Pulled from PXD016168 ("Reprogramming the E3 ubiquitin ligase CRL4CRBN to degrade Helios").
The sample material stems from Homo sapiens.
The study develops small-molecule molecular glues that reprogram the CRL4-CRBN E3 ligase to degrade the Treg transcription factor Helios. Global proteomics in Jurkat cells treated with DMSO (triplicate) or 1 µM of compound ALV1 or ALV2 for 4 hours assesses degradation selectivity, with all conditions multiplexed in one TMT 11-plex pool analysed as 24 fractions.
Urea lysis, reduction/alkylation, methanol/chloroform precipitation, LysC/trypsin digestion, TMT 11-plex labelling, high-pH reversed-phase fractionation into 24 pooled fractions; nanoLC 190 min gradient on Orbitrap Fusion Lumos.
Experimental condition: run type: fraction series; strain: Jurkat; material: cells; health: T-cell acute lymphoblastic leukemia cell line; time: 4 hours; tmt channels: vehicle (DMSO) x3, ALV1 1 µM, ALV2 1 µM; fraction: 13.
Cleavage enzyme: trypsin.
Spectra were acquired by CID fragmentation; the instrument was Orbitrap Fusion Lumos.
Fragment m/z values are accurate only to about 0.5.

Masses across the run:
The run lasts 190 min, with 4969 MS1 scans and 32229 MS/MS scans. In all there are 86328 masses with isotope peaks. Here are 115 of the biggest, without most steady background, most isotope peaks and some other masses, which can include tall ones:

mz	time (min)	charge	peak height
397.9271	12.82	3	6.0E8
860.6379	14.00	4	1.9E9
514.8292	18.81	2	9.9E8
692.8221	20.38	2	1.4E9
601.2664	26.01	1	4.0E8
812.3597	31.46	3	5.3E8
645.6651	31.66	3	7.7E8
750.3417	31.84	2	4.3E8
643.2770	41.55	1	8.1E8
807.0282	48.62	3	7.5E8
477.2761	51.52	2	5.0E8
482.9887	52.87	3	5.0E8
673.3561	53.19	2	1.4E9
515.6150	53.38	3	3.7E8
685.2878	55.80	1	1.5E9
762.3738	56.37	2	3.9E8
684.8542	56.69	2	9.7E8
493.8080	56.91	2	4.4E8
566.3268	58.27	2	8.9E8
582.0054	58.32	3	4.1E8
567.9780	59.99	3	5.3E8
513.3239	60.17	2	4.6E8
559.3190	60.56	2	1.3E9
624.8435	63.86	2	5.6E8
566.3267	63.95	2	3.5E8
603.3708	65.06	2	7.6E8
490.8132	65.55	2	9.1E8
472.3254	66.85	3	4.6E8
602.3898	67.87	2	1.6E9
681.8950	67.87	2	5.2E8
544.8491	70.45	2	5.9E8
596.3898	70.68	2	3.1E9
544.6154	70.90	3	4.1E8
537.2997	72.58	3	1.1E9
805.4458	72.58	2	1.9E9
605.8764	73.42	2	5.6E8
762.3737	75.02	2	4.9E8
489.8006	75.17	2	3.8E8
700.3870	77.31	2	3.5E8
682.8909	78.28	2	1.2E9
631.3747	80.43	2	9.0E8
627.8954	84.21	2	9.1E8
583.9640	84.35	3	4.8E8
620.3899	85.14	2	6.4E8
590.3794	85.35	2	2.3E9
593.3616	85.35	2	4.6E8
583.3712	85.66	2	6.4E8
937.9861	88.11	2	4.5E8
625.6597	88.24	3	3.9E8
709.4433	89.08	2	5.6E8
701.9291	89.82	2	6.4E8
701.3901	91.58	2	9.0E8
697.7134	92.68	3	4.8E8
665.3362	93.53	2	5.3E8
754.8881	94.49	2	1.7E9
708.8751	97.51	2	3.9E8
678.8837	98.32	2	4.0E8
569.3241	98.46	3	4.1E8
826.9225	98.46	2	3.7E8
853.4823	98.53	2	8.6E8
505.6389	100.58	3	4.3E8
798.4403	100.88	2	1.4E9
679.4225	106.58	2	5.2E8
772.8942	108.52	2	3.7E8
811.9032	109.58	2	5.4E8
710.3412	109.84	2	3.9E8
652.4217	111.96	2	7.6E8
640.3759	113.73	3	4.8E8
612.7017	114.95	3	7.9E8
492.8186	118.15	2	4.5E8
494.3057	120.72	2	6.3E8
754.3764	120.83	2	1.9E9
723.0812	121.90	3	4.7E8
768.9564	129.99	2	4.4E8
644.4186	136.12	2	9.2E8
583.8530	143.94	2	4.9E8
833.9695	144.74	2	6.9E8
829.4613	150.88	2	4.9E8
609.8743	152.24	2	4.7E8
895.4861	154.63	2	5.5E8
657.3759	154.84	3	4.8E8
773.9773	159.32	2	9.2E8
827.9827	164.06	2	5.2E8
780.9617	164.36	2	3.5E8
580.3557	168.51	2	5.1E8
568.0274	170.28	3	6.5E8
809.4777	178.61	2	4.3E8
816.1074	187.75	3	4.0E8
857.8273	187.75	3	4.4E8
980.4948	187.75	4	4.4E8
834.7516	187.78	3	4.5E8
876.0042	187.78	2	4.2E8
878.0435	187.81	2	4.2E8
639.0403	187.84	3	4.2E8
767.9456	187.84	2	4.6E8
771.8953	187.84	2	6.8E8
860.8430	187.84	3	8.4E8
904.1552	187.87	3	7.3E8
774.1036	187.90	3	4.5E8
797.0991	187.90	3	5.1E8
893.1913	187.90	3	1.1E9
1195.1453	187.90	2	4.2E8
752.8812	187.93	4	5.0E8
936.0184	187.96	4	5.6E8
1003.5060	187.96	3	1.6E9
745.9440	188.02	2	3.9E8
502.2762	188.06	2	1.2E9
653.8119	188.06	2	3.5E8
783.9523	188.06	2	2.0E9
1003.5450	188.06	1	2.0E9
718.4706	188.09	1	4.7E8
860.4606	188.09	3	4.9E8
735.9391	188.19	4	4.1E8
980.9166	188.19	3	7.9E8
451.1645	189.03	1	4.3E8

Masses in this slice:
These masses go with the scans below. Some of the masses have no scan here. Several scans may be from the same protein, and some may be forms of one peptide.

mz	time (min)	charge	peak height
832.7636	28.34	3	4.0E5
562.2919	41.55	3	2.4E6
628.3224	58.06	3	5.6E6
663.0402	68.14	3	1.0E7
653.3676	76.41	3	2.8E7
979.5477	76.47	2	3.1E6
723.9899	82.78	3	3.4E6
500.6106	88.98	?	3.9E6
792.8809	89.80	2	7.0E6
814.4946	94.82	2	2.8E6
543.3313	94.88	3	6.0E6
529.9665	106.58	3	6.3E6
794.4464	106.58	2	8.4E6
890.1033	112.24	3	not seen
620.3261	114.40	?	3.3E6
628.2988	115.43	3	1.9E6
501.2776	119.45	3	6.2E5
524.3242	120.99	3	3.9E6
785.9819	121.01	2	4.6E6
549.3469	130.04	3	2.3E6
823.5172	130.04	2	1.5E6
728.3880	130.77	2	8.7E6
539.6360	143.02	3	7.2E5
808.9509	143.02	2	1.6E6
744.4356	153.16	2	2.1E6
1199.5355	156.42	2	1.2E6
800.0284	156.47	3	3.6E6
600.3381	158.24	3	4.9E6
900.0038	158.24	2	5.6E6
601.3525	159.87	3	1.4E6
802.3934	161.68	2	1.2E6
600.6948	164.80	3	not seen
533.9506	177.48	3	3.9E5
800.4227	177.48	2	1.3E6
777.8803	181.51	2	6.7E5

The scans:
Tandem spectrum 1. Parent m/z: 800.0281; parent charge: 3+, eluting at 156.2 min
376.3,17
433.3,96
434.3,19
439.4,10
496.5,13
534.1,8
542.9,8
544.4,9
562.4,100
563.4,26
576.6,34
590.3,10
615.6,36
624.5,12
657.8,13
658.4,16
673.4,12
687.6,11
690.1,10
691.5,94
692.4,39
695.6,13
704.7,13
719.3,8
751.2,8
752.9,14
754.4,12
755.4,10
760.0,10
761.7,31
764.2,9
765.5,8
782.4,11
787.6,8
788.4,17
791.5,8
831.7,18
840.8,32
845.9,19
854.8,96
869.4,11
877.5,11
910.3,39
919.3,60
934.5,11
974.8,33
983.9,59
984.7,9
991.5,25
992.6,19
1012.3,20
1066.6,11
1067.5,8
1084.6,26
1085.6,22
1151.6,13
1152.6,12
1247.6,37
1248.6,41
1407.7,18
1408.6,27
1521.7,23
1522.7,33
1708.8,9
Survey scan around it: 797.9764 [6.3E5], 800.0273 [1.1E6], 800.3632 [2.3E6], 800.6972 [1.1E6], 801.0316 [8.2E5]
Top hit: [TMT6plex]-FDFDDGGTYC[Carbamidomethyl]GGWEEGK[TMT6plex]
ID confidence: confident, 99%
Other possibilities: none
Source protein: Junctophilin-1 (JPH1, Q9HDC5)
Fragment annotation:
376.3	y1
433.3	y2
562.4	y3
691.5	y4
877.5	y5
439.4	y5²⁺
934.5	y6
991.5	y7
496.5	y7²⁺
1151.6	y8
576.6	y8²⁺
657.8	y9²⁺
765.5	y12²⁺
754.4	b4
869.4	b5
1084.6	b8
542.9	b8²⁺
1247.6	b9
624.5	b9²⁺
1407.7	b10
704.7	b10²⁺
1521.7	b12
761.7	b12²⁺
854.8	b13²⁺
919.3	b14²⁺
983.9	b15²⁺
1012.3	b16²⁺
544.4	y3-H2O
673.4	y4-H2O
534.1	b8-H2O²⁺
615.6	b9-H2O²⁺
974.8	b15-H2O²⁺
434.3	y2+i
563.4	y3+i
692.4	y4+i
992.6	y7+i
1085.6	b8+i
1152.6	y8+i

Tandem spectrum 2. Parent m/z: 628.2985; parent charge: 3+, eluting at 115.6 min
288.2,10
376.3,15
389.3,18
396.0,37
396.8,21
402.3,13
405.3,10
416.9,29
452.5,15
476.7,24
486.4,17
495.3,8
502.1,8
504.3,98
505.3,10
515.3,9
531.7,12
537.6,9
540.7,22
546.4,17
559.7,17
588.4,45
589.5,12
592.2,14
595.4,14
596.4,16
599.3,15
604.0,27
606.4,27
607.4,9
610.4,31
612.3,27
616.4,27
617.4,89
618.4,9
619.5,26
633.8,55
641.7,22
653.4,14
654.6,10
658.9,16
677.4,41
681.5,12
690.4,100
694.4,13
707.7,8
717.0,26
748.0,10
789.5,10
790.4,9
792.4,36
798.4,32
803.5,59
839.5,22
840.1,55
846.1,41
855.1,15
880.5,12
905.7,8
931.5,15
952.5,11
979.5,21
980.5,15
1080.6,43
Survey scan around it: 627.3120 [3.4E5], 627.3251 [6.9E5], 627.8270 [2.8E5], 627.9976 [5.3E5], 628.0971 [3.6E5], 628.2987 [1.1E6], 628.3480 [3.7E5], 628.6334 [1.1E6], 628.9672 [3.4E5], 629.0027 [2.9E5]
Top hit: [TMT6plex]-SDSSADC[Carbamidomethyl]QWLDTLR
ID confidence: confident, 99%
Other possibilities: none
Source protein: Mitogen-activated protein kinase kinase kinase 20 (MAP3K20, Q9NYL2)
Fragment annotation:
288.2	y2
389.3	y3
504.3	y4
617.4	y5
803.5	y6
402.3	y6²⁺
931.5	y7
546.4	y8²⁺
604.0	y9²⁺
606.4	b4
677.4	b5
792.4	b6
952.5	b7
1080.6	b8
540.7	b8²⁺
633.8	b9²⁺
690.4	b10²⁺
748.0	b11²⁺
798.4	b12²⁺
855.1	b13²⁺
486.4	y4-H2O
681.5	b10-H2O²⁺
789.5	b12-H2O²⁺
846.1	b13-H2O²⁺
505.3	y4+i
607.4	b4+i
618.4	y5+i

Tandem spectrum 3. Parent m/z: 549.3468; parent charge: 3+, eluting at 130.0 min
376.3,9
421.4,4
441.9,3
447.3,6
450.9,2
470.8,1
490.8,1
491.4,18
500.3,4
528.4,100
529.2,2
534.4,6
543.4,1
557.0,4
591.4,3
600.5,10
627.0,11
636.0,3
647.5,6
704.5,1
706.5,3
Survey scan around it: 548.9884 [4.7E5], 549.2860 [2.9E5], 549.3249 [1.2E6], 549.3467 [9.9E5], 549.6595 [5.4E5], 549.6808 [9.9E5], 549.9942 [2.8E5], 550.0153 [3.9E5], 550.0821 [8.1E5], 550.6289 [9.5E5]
Top hit: [TMT6plex]-SQLQITVISAK[TMT6plex]
ID confidence: probable, 90%
Other possibilities: none
Source protein: E3 ubiquitin-protein ligase Itchy homolog (ITCH, Q96J02)
Fragment annotation:
376.3	y1
447.3	y2
534.4	y3
647.5	y4
450.9	b6²⁺
500.3	b7²⁺
557.0	b8²⁺
600.5	b9²⁺
636.0	b10²⁺
441.9	b6-H2O²⁺
491.4	b7-H2O²⁺
591.4	b9-H2O²⁺
627.0	b10-H2O²⁺

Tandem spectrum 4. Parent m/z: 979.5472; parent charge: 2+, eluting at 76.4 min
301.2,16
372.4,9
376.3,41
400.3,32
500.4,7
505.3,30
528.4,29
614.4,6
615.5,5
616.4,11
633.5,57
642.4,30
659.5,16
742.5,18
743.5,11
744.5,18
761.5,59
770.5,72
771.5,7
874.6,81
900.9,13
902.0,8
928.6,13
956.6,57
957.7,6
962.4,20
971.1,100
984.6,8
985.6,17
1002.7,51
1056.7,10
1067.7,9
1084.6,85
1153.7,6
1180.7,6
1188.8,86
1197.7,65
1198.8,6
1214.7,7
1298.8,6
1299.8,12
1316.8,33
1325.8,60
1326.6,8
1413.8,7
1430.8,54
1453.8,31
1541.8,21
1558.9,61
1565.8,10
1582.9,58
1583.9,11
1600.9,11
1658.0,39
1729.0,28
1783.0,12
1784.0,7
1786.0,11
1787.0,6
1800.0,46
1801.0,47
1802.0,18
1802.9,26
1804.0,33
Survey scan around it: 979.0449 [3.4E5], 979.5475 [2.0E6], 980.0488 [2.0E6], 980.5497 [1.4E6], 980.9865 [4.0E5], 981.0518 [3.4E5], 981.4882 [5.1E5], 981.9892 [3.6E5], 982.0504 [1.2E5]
Top hit: [TMT6plex]-AVQNQWQLQQEK[TMT6plex]
ID confidence: confident, 99%
Other possibilities: none
Source protein: Outer kinetochore KNL1 complex subunit ZWINT (ZWINT, O95229)
Fragment annotation:
376.3	y1
505.3	y2
633.5	y3
761.5	y4
874.6	y5
1002.7	y6
1188.8	y7
1316.8	y8
1430.8	y9
1558.9	y10
1658.0	y11
301.2	b1
400.3	b2
528.4	b3
642.4	b4
770.5	b5
956.6	b6
1084.6	b7
1197.7	b8
1325.8	b9
1453.8	b10
1582.9	b11
616.4	y3-NH3
744.5	y4-NH3
984.6	y6-H2O
985.6	y6-NH3
1298.8	y8-H2O
1299.8	y8-NH3
1413.8	y9-NH3
1541.8	y10-NH3
1067.7	b7-NH3
1180.7	b8-NH3
1565.8	b11-NH3
372.4	a2
500.4	a3
614.4	a4
742.5	a5
928.6	a6
1056.7	a7
771.5	b5+i
957.7	b6+i
1198.8	b8+i
1326.6	b9+i
1583.9	b11+i

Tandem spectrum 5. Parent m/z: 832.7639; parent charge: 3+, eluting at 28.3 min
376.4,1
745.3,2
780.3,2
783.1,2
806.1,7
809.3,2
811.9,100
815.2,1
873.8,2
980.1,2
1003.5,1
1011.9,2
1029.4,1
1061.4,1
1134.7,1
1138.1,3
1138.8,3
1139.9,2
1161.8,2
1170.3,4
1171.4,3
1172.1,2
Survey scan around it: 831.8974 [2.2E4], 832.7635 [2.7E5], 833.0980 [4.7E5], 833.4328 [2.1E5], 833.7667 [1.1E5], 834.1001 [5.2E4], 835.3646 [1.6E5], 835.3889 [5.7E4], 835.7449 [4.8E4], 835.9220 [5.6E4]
Top hit: [TMT6plex]-EQEEEEQK[TMT6plex]QEM[Oxidation]EVK[TMT6plex]
ID confidence: confident, 98%
Other possibilities: none
Source protein: Pinin (PNN, Q9H307)
Fragment annotation:
811.9	y9²⁺
873.8	b10²⁺

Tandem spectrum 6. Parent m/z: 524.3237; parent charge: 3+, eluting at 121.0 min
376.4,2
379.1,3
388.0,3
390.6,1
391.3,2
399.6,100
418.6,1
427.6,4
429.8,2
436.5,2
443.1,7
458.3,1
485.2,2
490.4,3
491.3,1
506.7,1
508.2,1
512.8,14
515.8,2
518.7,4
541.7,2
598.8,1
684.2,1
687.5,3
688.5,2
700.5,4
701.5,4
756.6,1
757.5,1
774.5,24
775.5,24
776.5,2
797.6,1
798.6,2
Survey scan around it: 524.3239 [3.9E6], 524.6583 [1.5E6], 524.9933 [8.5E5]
Top hit: [TMT6plex]-GSLSLSPPLNK[TMT6plex]
ID confidence: confident, 99%
Other possibilities: none
Source protein: Intraflagellar transport protein 22 homolog (IFT22, Q9H7X7)
Fragment annotation:
490.4	y2
700.5	y4
399.6	y5²⁺
443.1	y6²⁺
687.5	b5
774.5	b6
388.0	b6²⁺
491.3	y2+i

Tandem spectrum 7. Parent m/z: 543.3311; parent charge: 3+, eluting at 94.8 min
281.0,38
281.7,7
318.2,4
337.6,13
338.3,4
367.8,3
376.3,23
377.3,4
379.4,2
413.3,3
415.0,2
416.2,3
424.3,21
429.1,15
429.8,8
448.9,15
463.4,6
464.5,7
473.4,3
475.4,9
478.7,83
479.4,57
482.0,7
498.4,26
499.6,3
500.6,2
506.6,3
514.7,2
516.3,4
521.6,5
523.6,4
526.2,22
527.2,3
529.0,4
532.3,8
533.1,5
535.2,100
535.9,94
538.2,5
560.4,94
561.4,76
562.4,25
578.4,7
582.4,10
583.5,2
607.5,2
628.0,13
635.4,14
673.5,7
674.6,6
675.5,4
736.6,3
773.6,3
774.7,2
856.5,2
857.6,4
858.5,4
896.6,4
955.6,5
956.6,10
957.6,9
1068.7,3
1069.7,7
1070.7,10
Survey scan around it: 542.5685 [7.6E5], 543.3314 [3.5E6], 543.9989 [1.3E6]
Top hit: [TMT6plex]-ENVQGVVIPSK[TMT6plex]
ID confidence: confident, 99%
Other possibilities: none
Source protein: Protein phosphatase 1D (PPM1D, O15297)
Fragment annotation:
376.3	y1
463.4	y2
560.4	y3
281.0	y3²⁺
673.5	y4
337.6	y4²⁺
529.0	y8²⁺
635.4	y10²⁺
473.4	b2
856.5	b6
429.1	b6²⁺
955.6	b7
478.7	b7²⁺
1068.7	b8
535.2	b8²⁺
526.2	b8-H2O²⁺
377.3	y1+i

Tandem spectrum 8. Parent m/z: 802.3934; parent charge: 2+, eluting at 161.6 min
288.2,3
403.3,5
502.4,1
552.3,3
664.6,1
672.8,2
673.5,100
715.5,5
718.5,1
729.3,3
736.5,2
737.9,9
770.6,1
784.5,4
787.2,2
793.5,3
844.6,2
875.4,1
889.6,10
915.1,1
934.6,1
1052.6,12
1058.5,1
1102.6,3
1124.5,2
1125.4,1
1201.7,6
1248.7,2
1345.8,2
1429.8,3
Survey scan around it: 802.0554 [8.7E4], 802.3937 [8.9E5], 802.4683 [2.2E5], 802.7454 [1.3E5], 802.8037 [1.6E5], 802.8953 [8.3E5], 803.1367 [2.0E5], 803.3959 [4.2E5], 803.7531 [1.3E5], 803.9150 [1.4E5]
Top hit: [Acetyl]-SEPPVYC[Carbamidomethyl]NLVDLR
ID confidence: confident, 99%
Other possibilities: none
Source protein: Rho GTPase-activating protein 9 (ARHGAP9, Q9BRR9)
Fragment annotation:
288.2	y2
403.3	y3
502.4	y4
889.6	y7
1052.6	y8
673.5	y11²⁺
737.9	y12²⁺
552.3	b5
715.5	b6
875.4	b7
1102.6	b9
1201.7	b10
1429.8	b12
793.5	precursor-H2O²⁺

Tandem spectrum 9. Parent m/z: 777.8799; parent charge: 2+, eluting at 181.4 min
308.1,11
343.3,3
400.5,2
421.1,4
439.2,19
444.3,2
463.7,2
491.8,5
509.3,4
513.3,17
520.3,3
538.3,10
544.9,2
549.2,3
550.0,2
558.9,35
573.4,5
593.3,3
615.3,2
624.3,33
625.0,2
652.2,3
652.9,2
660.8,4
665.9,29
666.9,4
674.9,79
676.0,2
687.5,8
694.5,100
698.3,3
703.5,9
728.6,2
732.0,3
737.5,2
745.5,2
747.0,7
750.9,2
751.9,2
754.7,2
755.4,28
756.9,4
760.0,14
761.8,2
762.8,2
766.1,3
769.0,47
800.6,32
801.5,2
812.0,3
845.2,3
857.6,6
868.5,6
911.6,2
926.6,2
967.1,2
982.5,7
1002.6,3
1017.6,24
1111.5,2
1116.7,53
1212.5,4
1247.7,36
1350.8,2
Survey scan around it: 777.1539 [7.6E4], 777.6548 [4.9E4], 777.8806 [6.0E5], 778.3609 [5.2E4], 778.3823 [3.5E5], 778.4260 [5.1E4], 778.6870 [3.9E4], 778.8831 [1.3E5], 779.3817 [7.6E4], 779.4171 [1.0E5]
Top hit: [TMT6plex]-ITENIGC[Carbamidomethyl]VMTGM
ID confidence: confident, 99%
Other possibilities: none
Source protein: Proteasome subunit alpha type-6 (PSMA6, P60900)
Fragment annotation:
308.1	y3
439.2	y4
538.3	y5
698.3	y6
755.4	y7
868.5	y8
982.5	y9
1111.5	y10
1212.5	y11
343.3	b1
573.4	b3
687.5	b4
800.6	b5
857.6	b6
1017.6	b7
1116.7	b8
1247.7	b9
421.1	y4-H2O
520.3	y5-H2O
769.0	precursor-H2O²⁺
801.5	b5+i

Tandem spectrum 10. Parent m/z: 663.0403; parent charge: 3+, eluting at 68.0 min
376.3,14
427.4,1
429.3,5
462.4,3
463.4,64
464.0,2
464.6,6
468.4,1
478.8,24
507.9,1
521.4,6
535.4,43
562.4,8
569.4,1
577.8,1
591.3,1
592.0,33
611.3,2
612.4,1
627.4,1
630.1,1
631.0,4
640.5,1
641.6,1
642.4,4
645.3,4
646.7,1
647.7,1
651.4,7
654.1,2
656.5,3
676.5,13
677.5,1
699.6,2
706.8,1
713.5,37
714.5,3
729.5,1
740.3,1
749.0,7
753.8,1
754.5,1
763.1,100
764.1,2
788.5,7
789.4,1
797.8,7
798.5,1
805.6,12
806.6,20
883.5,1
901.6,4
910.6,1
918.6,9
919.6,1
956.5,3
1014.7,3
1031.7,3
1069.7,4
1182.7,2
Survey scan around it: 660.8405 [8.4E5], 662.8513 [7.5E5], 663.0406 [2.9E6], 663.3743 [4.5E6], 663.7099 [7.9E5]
Top hit: [TMT6plex]-THTC[Carbamidomethyl]QVIIENVSK[TMT6plex]
ID confidence: confident, 99%
Other possibilities: none
Source protein: Zinc finger protein 280C (ZNF280C, Q8ND82)
Fragment annotation:
376.3	y1
463.4	y2
562.4	y3
676.5	y4
805.6	y5
918.6	y6
1031.7	y7
429.3	b5²⁺
956.5	b6
478.8	b6²⁺
1069.7	b7
535.4	b7²⁺
1182.7	b8
592.0	b8²⁺
656.5	b9²⁺
713.5	b10²⁺
763.1	b11²⁺
806.6	b12²⁺
788.5	y5-NH3
901.6	y6-NH3
1014.7	y7-NH3
677.5	y4+i
789.4	y5-NH3+i
919.6	y6+i

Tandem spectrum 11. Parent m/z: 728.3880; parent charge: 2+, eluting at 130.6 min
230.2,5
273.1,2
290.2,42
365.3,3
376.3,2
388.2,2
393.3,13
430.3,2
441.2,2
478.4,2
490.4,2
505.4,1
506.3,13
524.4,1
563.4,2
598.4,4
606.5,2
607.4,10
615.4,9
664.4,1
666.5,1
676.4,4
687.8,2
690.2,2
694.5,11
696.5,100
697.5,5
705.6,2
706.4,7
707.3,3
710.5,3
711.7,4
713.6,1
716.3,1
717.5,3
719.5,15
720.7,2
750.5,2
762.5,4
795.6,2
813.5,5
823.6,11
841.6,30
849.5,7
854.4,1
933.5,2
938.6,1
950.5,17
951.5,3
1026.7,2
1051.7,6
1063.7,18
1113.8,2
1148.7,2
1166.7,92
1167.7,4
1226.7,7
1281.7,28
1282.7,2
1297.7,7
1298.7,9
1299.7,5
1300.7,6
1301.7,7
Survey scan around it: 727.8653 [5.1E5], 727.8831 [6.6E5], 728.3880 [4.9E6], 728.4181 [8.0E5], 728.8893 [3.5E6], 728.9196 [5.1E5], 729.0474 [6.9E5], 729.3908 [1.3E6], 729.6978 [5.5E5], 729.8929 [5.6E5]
Top hit: [TMT6plex]-YLTSFPIDDR
ID confidence: confident, 99%
Other possibilities: none
Source protein: Major centromere autoantigen B (CENPB, P07199)
Fragment annotation:
290.2	y2
615.4	y5
762.5	y6
849.5	y7
950.5	y8
1063.7	y9
393.3	b1
506.3	b2
607.4	b3
694.5	b4
841.6	b5
938.6	b6
1051.7	b7
1166.7	b8
1281.7	b9
598.4	y5-NH3
676.4	b4-H2O
823.6	b5-H2O
1148.7	b8-H2O
365.3	a1
813.5	a5
719.5	precursor-H2O²⁺
951.5	y8+i
1167.7	b8+i
1282.7	b9+i

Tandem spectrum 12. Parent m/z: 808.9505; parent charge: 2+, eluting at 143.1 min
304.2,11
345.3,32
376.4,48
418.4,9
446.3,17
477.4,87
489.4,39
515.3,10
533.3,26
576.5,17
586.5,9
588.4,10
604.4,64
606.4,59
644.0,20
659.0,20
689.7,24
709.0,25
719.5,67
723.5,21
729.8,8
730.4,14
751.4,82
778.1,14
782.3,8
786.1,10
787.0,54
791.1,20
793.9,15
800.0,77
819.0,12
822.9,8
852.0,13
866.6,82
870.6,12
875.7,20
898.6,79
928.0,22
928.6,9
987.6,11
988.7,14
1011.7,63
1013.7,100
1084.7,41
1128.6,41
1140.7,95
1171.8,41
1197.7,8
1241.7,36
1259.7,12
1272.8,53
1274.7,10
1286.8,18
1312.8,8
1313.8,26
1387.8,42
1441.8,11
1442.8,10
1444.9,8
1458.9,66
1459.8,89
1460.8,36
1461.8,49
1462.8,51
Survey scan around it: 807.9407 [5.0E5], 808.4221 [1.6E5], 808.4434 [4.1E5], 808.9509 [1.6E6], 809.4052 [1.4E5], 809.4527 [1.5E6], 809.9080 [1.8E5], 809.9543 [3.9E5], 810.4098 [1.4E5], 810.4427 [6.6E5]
Top hit: [TMT6plex]-DTSAFFLETK[TMT6plex]
ID confidence: confident, 99%
Other possibilities: none
Source protein: Docking protein 2 (DOK2, O60496)
Fragment annotation:
376.4	y1
477.4	y2
606.4	y3
719.5	y4
866.6	y5
1013.7	y6
1084.7	y7
1171.8	y8
1272.8	y9
345.3	b1
446.3	b2
533.3	b3
604.4	b4
751.4	b5
898.6	b6
1011.7	b7
1140.7	b8
1241.7	b9
588.4	y3-H2O
515.3	b3-H2O
418.4	a2
576.5	a4
723.5	a5
870.6	a6
586.5	b4-H2O or y8²⁺
800.0	precursor-H2O²⁺

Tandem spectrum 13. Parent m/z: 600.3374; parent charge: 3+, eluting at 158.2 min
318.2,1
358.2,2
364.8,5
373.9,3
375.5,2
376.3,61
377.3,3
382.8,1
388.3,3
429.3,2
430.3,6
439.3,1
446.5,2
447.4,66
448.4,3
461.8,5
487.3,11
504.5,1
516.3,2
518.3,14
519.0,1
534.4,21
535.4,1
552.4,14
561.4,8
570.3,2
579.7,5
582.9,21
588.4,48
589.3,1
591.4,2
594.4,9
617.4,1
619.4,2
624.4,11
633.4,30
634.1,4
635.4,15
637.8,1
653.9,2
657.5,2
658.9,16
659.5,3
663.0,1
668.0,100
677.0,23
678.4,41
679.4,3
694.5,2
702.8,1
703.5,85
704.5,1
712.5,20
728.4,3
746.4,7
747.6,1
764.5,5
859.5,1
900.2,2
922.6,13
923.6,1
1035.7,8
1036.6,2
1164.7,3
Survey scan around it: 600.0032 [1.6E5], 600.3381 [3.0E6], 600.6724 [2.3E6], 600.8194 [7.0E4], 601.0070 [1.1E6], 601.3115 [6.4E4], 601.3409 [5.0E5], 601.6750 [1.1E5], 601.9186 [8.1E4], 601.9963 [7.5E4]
Top hit: [TMT6plex]-EYGVPFLETSAK[TMT6plex]
ID confidence: confident, 99%
Other possibilities: none
Source protein: Ras-related protein Rab-37 (RAB37, Q96AX2)
Fragment annotation:
376.3	y1
447.4	y2
534.4	y3
635.4	y4
764.5	y5
678.4	b4
922.6	b6
461.8	b6²⁺
1035.7	b7
518.3	b7²⁺
1164.7	b8
582.9	b8²⁺
633.4	b9²⁺
677.0	b10²⁺
516.3	y3-H2O
746.4	y5-H2O
552.4	y8-H2O²⁺
624.4	b9-H2O²⁺
668.0	b10-H2O²⁺
703.5	b11-H2O²⁺
561.4	y8²⁺ or b3-H2O
594.4	precursor-H2O³⁺
377.3	y1+i
448.4	y2+i
535.4	y3+i
679.4	b4+i
747.6	y5-H2O+i
923.6	b6+i
1036.6	b7+i

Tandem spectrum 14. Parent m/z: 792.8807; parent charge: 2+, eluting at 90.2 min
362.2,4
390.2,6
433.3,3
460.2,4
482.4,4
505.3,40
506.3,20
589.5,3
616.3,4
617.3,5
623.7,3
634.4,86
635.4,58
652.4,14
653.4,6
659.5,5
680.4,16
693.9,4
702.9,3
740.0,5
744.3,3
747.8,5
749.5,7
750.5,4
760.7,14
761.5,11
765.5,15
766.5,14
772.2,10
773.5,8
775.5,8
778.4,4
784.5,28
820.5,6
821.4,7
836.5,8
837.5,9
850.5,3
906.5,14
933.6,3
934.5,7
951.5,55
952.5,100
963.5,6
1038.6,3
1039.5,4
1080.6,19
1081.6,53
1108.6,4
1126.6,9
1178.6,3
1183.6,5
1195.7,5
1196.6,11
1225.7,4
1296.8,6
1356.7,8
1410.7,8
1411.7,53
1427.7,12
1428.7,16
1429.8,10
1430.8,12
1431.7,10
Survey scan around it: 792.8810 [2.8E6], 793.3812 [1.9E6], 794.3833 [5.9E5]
Top hit: [TMT6plex]-C[Carbamidomethyl]DFLADSSGLDR
ID confidence: confident, 99%
Other possibilities: none
Source protein: Zinc finger protein 280C (ZNF280C, Q8ND82)
Fragment annotation:
460.2	y4
634.4	y6
749.5	y7
820.5	y8
1080.6	y10
1195.7	y11
390.2	b1
505.3	b2
652.4	b3
765.5	b4
836.5	b5
951.5	b6
1038.6	b7
1410.7	b11
616.3	y6-H2O
617.3	y6-NH3
1178.6	y11-NH3
1108.6	b8-NH3
362.2	a1
653.4	b3+i
750.5	y7+i

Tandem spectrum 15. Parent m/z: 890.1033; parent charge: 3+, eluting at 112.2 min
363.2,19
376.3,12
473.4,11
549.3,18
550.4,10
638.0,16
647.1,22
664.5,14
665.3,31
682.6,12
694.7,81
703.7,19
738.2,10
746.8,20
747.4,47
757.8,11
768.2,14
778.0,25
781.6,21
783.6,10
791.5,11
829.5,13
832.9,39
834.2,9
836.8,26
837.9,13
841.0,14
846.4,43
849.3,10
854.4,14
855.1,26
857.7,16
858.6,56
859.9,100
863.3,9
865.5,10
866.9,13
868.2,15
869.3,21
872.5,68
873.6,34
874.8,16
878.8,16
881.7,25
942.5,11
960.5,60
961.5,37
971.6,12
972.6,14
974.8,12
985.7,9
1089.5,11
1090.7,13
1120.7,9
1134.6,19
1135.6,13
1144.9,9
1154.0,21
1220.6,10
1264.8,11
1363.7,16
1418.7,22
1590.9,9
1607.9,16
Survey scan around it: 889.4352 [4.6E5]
Top hit: [TMT6plex]-N[Deamidated]NQSALLYGTLSSEAPQDGESTR
ID confidence: possible, 50%
Other possibilities: [TMT6plex]-NN[Deamidated]QSALLYGTLSSEAPQDGESTR - unlikely, 25%; [TMT6plex]-NNQ[Deamidated]SALLYGTLSSEAPQDGESTR - unlikely, 10%; another sequence or form - unlikely, 15%
The fragments leave the site open.
Source protein: Complex I intermediate-associated protein 30, mitochondrial (NDUFAF1, Q9Y375)
Fragment annotation, assuming the first:
363.2	y3
549.3	y5
960.5	y9
1089.5	y10
768.2	y15²⁺
849.3	y16²⁺
858.6	b6
971.6	b7
1134.6	b8
746.8	b12²⁺
855.1	b14²⁺
694.7	b11-H2O²⁺
781.6	b13-H2O²⁺
881.7	b15-H2O²⁺
961.5	y9+i
1135.6	b8+i

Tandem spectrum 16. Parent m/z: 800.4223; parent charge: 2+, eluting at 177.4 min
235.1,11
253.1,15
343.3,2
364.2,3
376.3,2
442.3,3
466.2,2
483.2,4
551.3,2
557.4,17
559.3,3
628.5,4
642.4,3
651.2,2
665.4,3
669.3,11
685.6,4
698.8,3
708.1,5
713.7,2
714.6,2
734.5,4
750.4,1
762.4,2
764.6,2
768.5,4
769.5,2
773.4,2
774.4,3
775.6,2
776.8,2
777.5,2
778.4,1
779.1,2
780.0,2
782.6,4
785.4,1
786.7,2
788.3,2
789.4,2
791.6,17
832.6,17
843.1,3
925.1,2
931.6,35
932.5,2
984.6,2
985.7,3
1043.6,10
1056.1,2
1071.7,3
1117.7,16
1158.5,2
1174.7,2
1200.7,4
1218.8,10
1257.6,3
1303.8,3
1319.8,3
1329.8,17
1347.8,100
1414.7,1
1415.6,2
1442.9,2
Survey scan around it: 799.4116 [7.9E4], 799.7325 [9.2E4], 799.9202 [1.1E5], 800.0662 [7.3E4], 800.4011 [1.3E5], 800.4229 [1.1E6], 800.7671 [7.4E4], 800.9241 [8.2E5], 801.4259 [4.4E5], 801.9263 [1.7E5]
Top hit: [TMT6plex]-LVDAGFVWTEPH
ID confidence: confident, 99%
Other possibilities: none
Source protein: 60S ribosomal export protein NMD3 (NMD3, Q96D46)
Fragment annotation:
253.1	y2
483.2	y4
669.3	y5
768.5	y6
1043.6	y9
1257.6	y11
442.3	b2
557.4	b3
628.5	b4
685.6	b5
832.6	b6
931.6	b7
1117.7	b8
1218.8	b9
1347.8	b10
235.1	y2-H2O
364.2	y3-H2O
466.2	y4-NH3
750.4	y6-H2O
1200.7	b9-H2O
1329.8	b10-H2O
1319.8	a10
791.6	precursor-H2O²⁺
769.5	y6+i
932.5	b7+i

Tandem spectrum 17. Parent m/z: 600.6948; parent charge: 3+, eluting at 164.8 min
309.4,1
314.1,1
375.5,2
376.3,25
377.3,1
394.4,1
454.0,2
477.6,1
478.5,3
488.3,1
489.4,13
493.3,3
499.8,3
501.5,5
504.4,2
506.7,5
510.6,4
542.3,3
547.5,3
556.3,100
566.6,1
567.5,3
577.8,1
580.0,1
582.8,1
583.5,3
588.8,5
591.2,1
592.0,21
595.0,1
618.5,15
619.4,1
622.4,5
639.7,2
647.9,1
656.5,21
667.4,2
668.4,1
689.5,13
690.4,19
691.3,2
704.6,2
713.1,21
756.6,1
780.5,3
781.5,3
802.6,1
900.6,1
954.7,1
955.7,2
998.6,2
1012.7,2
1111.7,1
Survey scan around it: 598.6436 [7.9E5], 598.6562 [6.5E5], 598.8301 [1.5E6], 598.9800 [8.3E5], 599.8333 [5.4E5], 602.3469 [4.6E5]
Top hit: [TMT6plex]-LTM[Oxidation]VPPNIAELK[TMT6plex]
ID confidence: confident, 99%
Other possibilities: none
Source protein: Ras suppressor protein 1 (RSU1, Q15404)
Fragment annotation:
376.3	y1
489.4	y2
618.5	y3
689.5	y4
690.4	b4
998.6	b7
499.8	b7²⁺
1111.7	b8
592.0	b9²⁺
656.5	b10²⁺
713.1	b11²⁺
556.3	b8²⁺ or y8²⁺
377.3	y1+i
619.4	y3+i
691.3	b4+i

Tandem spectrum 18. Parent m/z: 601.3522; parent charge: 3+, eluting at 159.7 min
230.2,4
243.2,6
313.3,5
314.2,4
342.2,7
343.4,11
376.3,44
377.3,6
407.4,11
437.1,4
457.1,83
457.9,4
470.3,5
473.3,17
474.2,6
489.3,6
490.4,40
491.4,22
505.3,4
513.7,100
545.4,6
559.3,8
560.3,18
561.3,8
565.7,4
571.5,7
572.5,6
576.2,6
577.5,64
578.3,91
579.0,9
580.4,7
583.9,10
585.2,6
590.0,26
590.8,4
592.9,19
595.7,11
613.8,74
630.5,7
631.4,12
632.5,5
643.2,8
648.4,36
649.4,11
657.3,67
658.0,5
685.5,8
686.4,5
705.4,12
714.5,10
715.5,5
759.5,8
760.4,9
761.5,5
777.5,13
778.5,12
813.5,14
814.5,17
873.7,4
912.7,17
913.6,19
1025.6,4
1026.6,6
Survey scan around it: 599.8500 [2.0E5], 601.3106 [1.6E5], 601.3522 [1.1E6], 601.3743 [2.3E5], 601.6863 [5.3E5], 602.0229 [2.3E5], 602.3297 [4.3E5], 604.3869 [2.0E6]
Top hit: [TMT6plex]-AGDVIQVLEASNK[TMT6plex]
ID confidence: confident, 99%
Other possibilities: none
Source protein: Spermatogenesis-associated protein 13 (SPATA13, Q96N96)
Fragment annotation:
376.3	y1
490.4	y2
577.5	y3
648.4	y4
777.5	y5
473.3	b3
685.5	b5
343.4	b5²⁺
813.5	b6
407.4	b6²⁺
912.7	b7
457.1	b7²⁺
1025.6	b8
513.7	b8²⁺
578.3	b9²⁺
613.8	b10²⁺
657.3	b11²⁺
560.3	y3-NH3
630.5	y4-H2O
631.4	y4-NH3
759.5	y5-H2O
760.4	y5-NH3
595.7	precursor-H2O³⁺
377.3	y1+i
474.2	b3+i
561.3	y3-NH3+i
632.5	y4-NH3+i
649.4	y4+i
761.5	y5-NH3+i

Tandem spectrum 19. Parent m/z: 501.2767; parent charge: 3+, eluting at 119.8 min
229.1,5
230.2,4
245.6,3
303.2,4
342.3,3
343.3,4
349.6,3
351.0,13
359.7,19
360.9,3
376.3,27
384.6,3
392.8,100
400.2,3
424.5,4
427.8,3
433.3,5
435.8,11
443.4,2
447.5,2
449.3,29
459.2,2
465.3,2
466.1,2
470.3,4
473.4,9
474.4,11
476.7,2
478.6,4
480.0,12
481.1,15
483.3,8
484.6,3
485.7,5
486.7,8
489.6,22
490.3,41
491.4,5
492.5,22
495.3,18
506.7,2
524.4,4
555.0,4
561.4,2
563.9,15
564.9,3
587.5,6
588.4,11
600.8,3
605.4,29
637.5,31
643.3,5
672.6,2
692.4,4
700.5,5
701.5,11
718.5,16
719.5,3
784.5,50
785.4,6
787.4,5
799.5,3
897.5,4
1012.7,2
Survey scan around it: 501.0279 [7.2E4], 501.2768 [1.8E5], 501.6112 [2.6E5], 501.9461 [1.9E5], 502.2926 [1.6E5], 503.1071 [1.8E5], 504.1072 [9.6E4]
Top hit: [TMT6plex]-MYLM[Oxidation]LDNK[TMT6plex]
ID confidence: confident, 99%
Other possibilities: none
Source protein: Signal transducer and activator of transcription 1-alpha/beta (STAT1, P42224)
Fragment annotation:
376.3	y1
490.3	y2
605.4	y3
718.5	y4
359.7	y4²⁺
433.3	y5²⁺
524.4	b2
637.5	b3
784.5	b4
392.8	b4²⁺
897.5	b5
449.3	b5²⁺
1012.7	b6
563.9	b7²⁺
473.4	y2-NH3
588.4	y3-NH3
700.5	y4-H2O
701.5	y4-NH3
481.1	y6-H2O²⁺
495.3	precursor-H2O³⁺
491.4	y2+i
719.5	y4+i
785.4	b4+i

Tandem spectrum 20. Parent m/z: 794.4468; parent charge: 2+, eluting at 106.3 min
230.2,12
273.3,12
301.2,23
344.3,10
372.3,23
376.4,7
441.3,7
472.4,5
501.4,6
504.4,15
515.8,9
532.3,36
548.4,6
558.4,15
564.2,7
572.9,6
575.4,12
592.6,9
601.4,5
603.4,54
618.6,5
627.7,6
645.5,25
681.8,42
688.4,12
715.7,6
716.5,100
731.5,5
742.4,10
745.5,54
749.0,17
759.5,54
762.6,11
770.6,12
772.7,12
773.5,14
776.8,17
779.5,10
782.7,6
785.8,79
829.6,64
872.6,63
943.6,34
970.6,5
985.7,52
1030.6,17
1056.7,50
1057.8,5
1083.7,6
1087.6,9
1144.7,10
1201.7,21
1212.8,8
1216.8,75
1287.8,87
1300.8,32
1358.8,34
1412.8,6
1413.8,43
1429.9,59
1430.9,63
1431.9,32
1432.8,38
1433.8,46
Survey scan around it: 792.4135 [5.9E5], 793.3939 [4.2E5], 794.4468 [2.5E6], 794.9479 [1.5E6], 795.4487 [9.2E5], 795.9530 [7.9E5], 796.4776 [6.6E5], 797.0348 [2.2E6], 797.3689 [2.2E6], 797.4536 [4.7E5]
Top hit: [TMT6plex]-AAC[Carbamidomethyl]ALLNSGGGVIR
ID confidence: confident, 99%
Other possibilities: none
Source protein: Schlafen family member 11 (SLFN11, Q7Z7L1)
Fragment annotation:
501.4	y5
558.4	y6
645.5	y7
759.5	y8
872.6	y9
985.7	y10
1056.7	y11
1216.8	y12
1287.8	y13
301.2	b1
372.3	b2
532.3	b3
603.4	b4
716.5	b5
829.6	b6
943.6	b7
1030.6	b8
1087.6	b9
1144.7	b10
1201.7	b11
1300.8	b12
1413.8	b13
742.4	y8-NH3
273.3	a1
344.3	a2
504.4	a3
575.4	a4
688.4	a5
785.8	precursor-H2O²⁺
1057.8	y11+i

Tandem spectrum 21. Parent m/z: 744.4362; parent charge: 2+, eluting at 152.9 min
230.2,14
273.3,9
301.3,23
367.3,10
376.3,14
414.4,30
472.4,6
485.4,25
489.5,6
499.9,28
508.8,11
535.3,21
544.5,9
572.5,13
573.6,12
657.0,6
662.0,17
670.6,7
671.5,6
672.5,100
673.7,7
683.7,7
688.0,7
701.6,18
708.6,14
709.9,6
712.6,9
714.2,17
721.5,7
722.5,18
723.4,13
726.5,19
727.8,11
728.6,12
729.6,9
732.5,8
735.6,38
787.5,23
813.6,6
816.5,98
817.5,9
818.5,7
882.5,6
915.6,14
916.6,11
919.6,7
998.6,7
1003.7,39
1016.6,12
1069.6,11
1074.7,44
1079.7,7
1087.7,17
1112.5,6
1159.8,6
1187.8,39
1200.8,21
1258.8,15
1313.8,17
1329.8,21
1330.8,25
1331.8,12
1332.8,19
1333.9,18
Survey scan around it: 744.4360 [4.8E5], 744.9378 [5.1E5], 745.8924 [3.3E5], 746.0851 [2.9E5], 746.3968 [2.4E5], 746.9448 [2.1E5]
Top hit: [TMT6plex]-ALASEDVTALLR
ID confidence: confident, 99%
Other possibilities: none
Source protein: Lysine-specific demethylase 5D (KDM5D, Q9BY66)
Fragment annotation:
472.4	y4
672.5	y6
787.5	y7
916.6	y8
1003.7	y9
1074.7	y10
1187.8	y11
301.3	b1
414.4	b2
485.4	b3
572.5	b4
701.6	b5
816.5	b6
915.6	b7
1016.6	b8
1087.7	b9
1200.8	b10
1313.8	b11
683.7	b5-H2O
998.6	b8-H2O
1069.6	b9-H2O
273.3	a1
544.5	a4
735.6	precursor-H2O²⁺
673.7	y6+i
817.5	b6+i

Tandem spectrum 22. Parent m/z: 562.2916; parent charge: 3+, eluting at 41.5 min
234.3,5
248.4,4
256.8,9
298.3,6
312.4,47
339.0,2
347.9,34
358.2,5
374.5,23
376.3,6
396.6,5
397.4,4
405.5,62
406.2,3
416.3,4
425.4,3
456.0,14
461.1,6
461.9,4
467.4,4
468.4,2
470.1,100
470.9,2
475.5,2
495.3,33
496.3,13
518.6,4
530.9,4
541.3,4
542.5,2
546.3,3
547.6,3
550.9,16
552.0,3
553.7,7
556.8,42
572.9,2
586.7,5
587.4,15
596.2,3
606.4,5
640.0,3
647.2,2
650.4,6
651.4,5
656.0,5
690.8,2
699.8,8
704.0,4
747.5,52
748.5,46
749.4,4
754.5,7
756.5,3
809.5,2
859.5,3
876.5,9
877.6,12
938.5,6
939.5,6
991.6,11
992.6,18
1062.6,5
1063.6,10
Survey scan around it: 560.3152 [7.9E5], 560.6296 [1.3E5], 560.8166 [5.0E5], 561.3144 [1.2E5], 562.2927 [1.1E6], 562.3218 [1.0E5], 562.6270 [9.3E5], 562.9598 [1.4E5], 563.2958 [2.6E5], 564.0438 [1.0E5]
Top hit: [TMT6plex]-AGHQADEPSFQIR
ID confidence: confident, 99%
Other possibilities: none
Source protein: Ras-related protein Rab-37 (RAB37, Q96AX2)
Fragment annotation:
416.3	y3
650.4	y5
747.5	y6
374.5	y6²⁺
876.5	y7
991.6	y8
1062.6	y9
358.2	b2
495.3	b3
312.4	b4²⁺
347.9	b5²⁺
809.5	b6
405.5	b6²⁺
938.5	b7
470.1	b7²⁺
546.3	y4-NH3
859.5	y7-NH3
606.4	b4-NH3
467.4	a3

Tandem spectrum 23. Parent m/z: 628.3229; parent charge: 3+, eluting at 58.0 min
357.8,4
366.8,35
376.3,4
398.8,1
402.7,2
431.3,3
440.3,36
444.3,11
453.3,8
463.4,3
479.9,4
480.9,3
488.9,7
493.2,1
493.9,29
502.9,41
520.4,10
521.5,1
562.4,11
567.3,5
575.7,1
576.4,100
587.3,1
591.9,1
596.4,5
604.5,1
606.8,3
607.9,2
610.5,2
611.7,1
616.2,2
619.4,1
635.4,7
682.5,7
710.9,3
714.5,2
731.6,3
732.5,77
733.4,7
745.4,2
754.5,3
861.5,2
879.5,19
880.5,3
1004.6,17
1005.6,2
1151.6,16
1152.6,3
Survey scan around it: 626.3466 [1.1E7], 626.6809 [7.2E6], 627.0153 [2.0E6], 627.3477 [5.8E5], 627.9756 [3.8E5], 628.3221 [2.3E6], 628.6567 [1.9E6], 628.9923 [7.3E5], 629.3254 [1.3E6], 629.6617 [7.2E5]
Top hit: [TMT6plex]-HGYGC[Carbamidomethyl]TVFPDGSK[TMT6plex]
ID confidence: confident, 99%
Other possibilities: none
Source protein: Junctophilin-1 (JPH1, Q9HDC5)
Fragment annotation:
376.3	y1
463.4	y2
520.4	y3
635.4	y4
732.5	y5
366.8	y5²⁺
879.5	y6
440.3	y6²⁺
453.3	b6²⁺
1004.6	b7
502.9	b7²⁺
1151.6	b8
576.4	b8²⁺
682.5	b10²⁺
710.9	b11²⁺
754.5	b12²⁺
714.5	y5-H2O
431.3	y6-H2O²⁺
444.3	b6-H2O²⁺
493.9	b7-H2O²⁺
567.3	b8-H2O²⁺
521.5	y3+i
733.4	y5+i
880.5	y6+i
1005.6	b7+i
1152.6	b8+i

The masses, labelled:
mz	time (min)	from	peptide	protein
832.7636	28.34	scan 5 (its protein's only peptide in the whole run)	[TMT6plex]-EQEEEEQK[TMT6plex]QEM[Oxidation]EVK[TMT6plex]	PNN (rests on one peptide)
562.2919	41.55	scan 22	[TMT6plex]-AGHQADEPSFQIR	RAB37
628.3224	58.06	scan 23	[TMT6plex]-HGYGC[Carbamidomethyl]TVFPDGSK[TMT6plex]	JPH1
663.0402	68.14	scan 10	[TMT6plex]-THTC[Carbamidomethyl]QVIIENVSK[TMT6plex]	ZNF280C
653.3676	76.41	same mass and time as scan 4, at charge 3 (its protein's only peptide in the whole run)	[TMT6plex]-AVQNQWQLQQEK[TMT6plex]	ZWINT (rests on one peptide)
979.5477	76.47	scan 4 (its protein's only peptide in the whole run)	[TMT6plex]-AVQNQWQLQQEK[TMT6plex]	ZWINT (rests on one peptide)
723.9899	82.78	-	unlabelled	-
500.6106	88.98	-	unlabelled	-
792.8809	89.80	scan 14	[TMT6plex]-C[Carbamidomethyl]DFLADSSGLDR	ZNF280C
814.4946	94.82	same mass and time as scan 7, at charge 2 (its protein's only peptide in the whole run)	[TMT6plex]-ENVQGVVIPSK[TMT6plex]	PPM1D (rests on one peptide)
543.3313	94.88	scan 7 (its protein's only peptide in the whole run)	[TMT6plex]-ENVQGVVIPSK[TMT6plex]	PPM1D (rests on one peptide)
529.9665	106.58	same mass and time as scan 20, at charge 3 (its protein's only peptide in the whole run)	[TMT6plex]-AAC[Carbamidomethyl]ALLNSGGGVIR	SLFN11 (rests on one peptide)
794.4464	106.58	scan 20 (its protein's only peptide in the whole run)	[TMT6plex]-AAC[Carbamidomethyl]ALLNSGGGVIR	SLFN11 (rests on one peptide)
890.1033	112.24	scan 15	[TMT6plex]-N[Deamidated]NQSALLYGTLSSEAPQDGESTR (site uncertain)	NDUFAF1
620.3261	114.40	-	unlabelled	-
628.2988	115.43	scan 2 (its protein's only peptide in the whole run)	[TMT6plex]-SDSSADC[Carbamidomethyl]QWLDTLR	MAP3K20 (rests on one peptide)
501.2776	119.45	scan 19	[TMT6plex]-MYLM[Oxidation]LDNK[TMT6plex]	STAT1
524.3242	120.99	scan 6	[TMT6plex]-GSLSLSPPLNK[TMT6plex]	IFT22
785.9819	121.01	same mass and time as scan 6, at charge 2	[TMT6plex]-GSLSLSPPLNK[TMT6plex]	IFT22
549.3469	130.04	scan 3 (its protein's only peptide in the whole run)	[TMT6plex]-SQLQITVISAK[TMT6plex]	ITCH (rests on one peptide)
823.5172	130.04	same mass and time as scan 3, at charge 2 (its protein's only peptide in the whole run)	[TMT6plex]-SQLQITVISAK[TMT6plex]	ITCH (rests on one peptide)
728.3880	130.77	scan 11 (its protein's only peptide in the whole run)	[TMT6plex]-YLTSFPIDDR	CENPB (rests on one peptide)
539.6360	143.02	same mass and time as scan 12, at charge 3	[TMT6plex]-DTSAFFLETK[TMT6plex]	DOK2
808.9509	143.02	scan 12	[TMT6plex]-DTSAFFLETK[TMT6plex]	DOK2
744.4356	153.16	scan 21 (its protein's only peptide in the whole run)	[TMT6plex]-ALASEDVTALLR	KDM5D (rests on one peptide)
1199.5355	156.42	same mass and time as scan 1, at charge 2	[TMT6plex]-FDFDDGGTYC[Carbamidomethyl]GGWEEGK[TMT6plex]	JPH1
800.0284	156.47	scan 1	[TMT6plex]-FDFDDGGTYC[Carbamidomethyl]GGWEEGK[TMT6plex]	JPH1
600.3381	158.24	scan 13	[TMT6plex]-EYGVPFLETSAK[TMT6plex]	RAB37
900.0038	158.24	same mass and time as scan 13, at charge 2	[TMT6plex]-EYGVPFLETSAK[TMT6plex]	RAB37
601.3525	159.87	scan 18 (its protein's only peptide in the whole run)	[TMT6plex]-AGDVIQVLEASNK[TMT6plex]	SPATA13 (rests on one peptide)
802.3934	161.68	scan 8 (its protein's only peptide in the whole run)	[Acetyl]-SEPPVYC[Carbamidomethyl]NLVDLR	ARHGAP9 (rests on one peptide)
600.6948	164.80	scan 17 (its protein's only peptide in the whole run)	[TMT6plex]-LTM[Oxidation]VPPNIAELK[TMT6plex]	RSU1 (rests on one peptide)
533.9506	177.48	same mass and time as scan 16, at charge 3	[TMT6plex]-LVDAGFVWTEPH	NMD3
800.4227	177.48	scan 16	[TMT6plex]-LVDAGFVWTEPH	NMD3
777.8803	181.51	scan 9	[TMT6plex]-ITENIGC[Carbamidomethyl]VMTGM	PSMA6

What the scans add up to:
- Scans 1 and 23: 2 peptides of Junctophilin-1 (JPH1, Q9HDC5). These scans cover residues 6-22 and 314-326 of its 661 residues.
- Scans 10 and 14: 2 peptides of Zinc finger protein 280C (ZNF280C, Q8ND82). These scans cover residues 690-701 and 711-723 of its 737 residues.
- Scans 13 and 22: 2 peptides of Ras-related protein Rab-37 (RAB37, Q96AX2). These scans cover residues 164-175 and 195-207 of its 223 residues.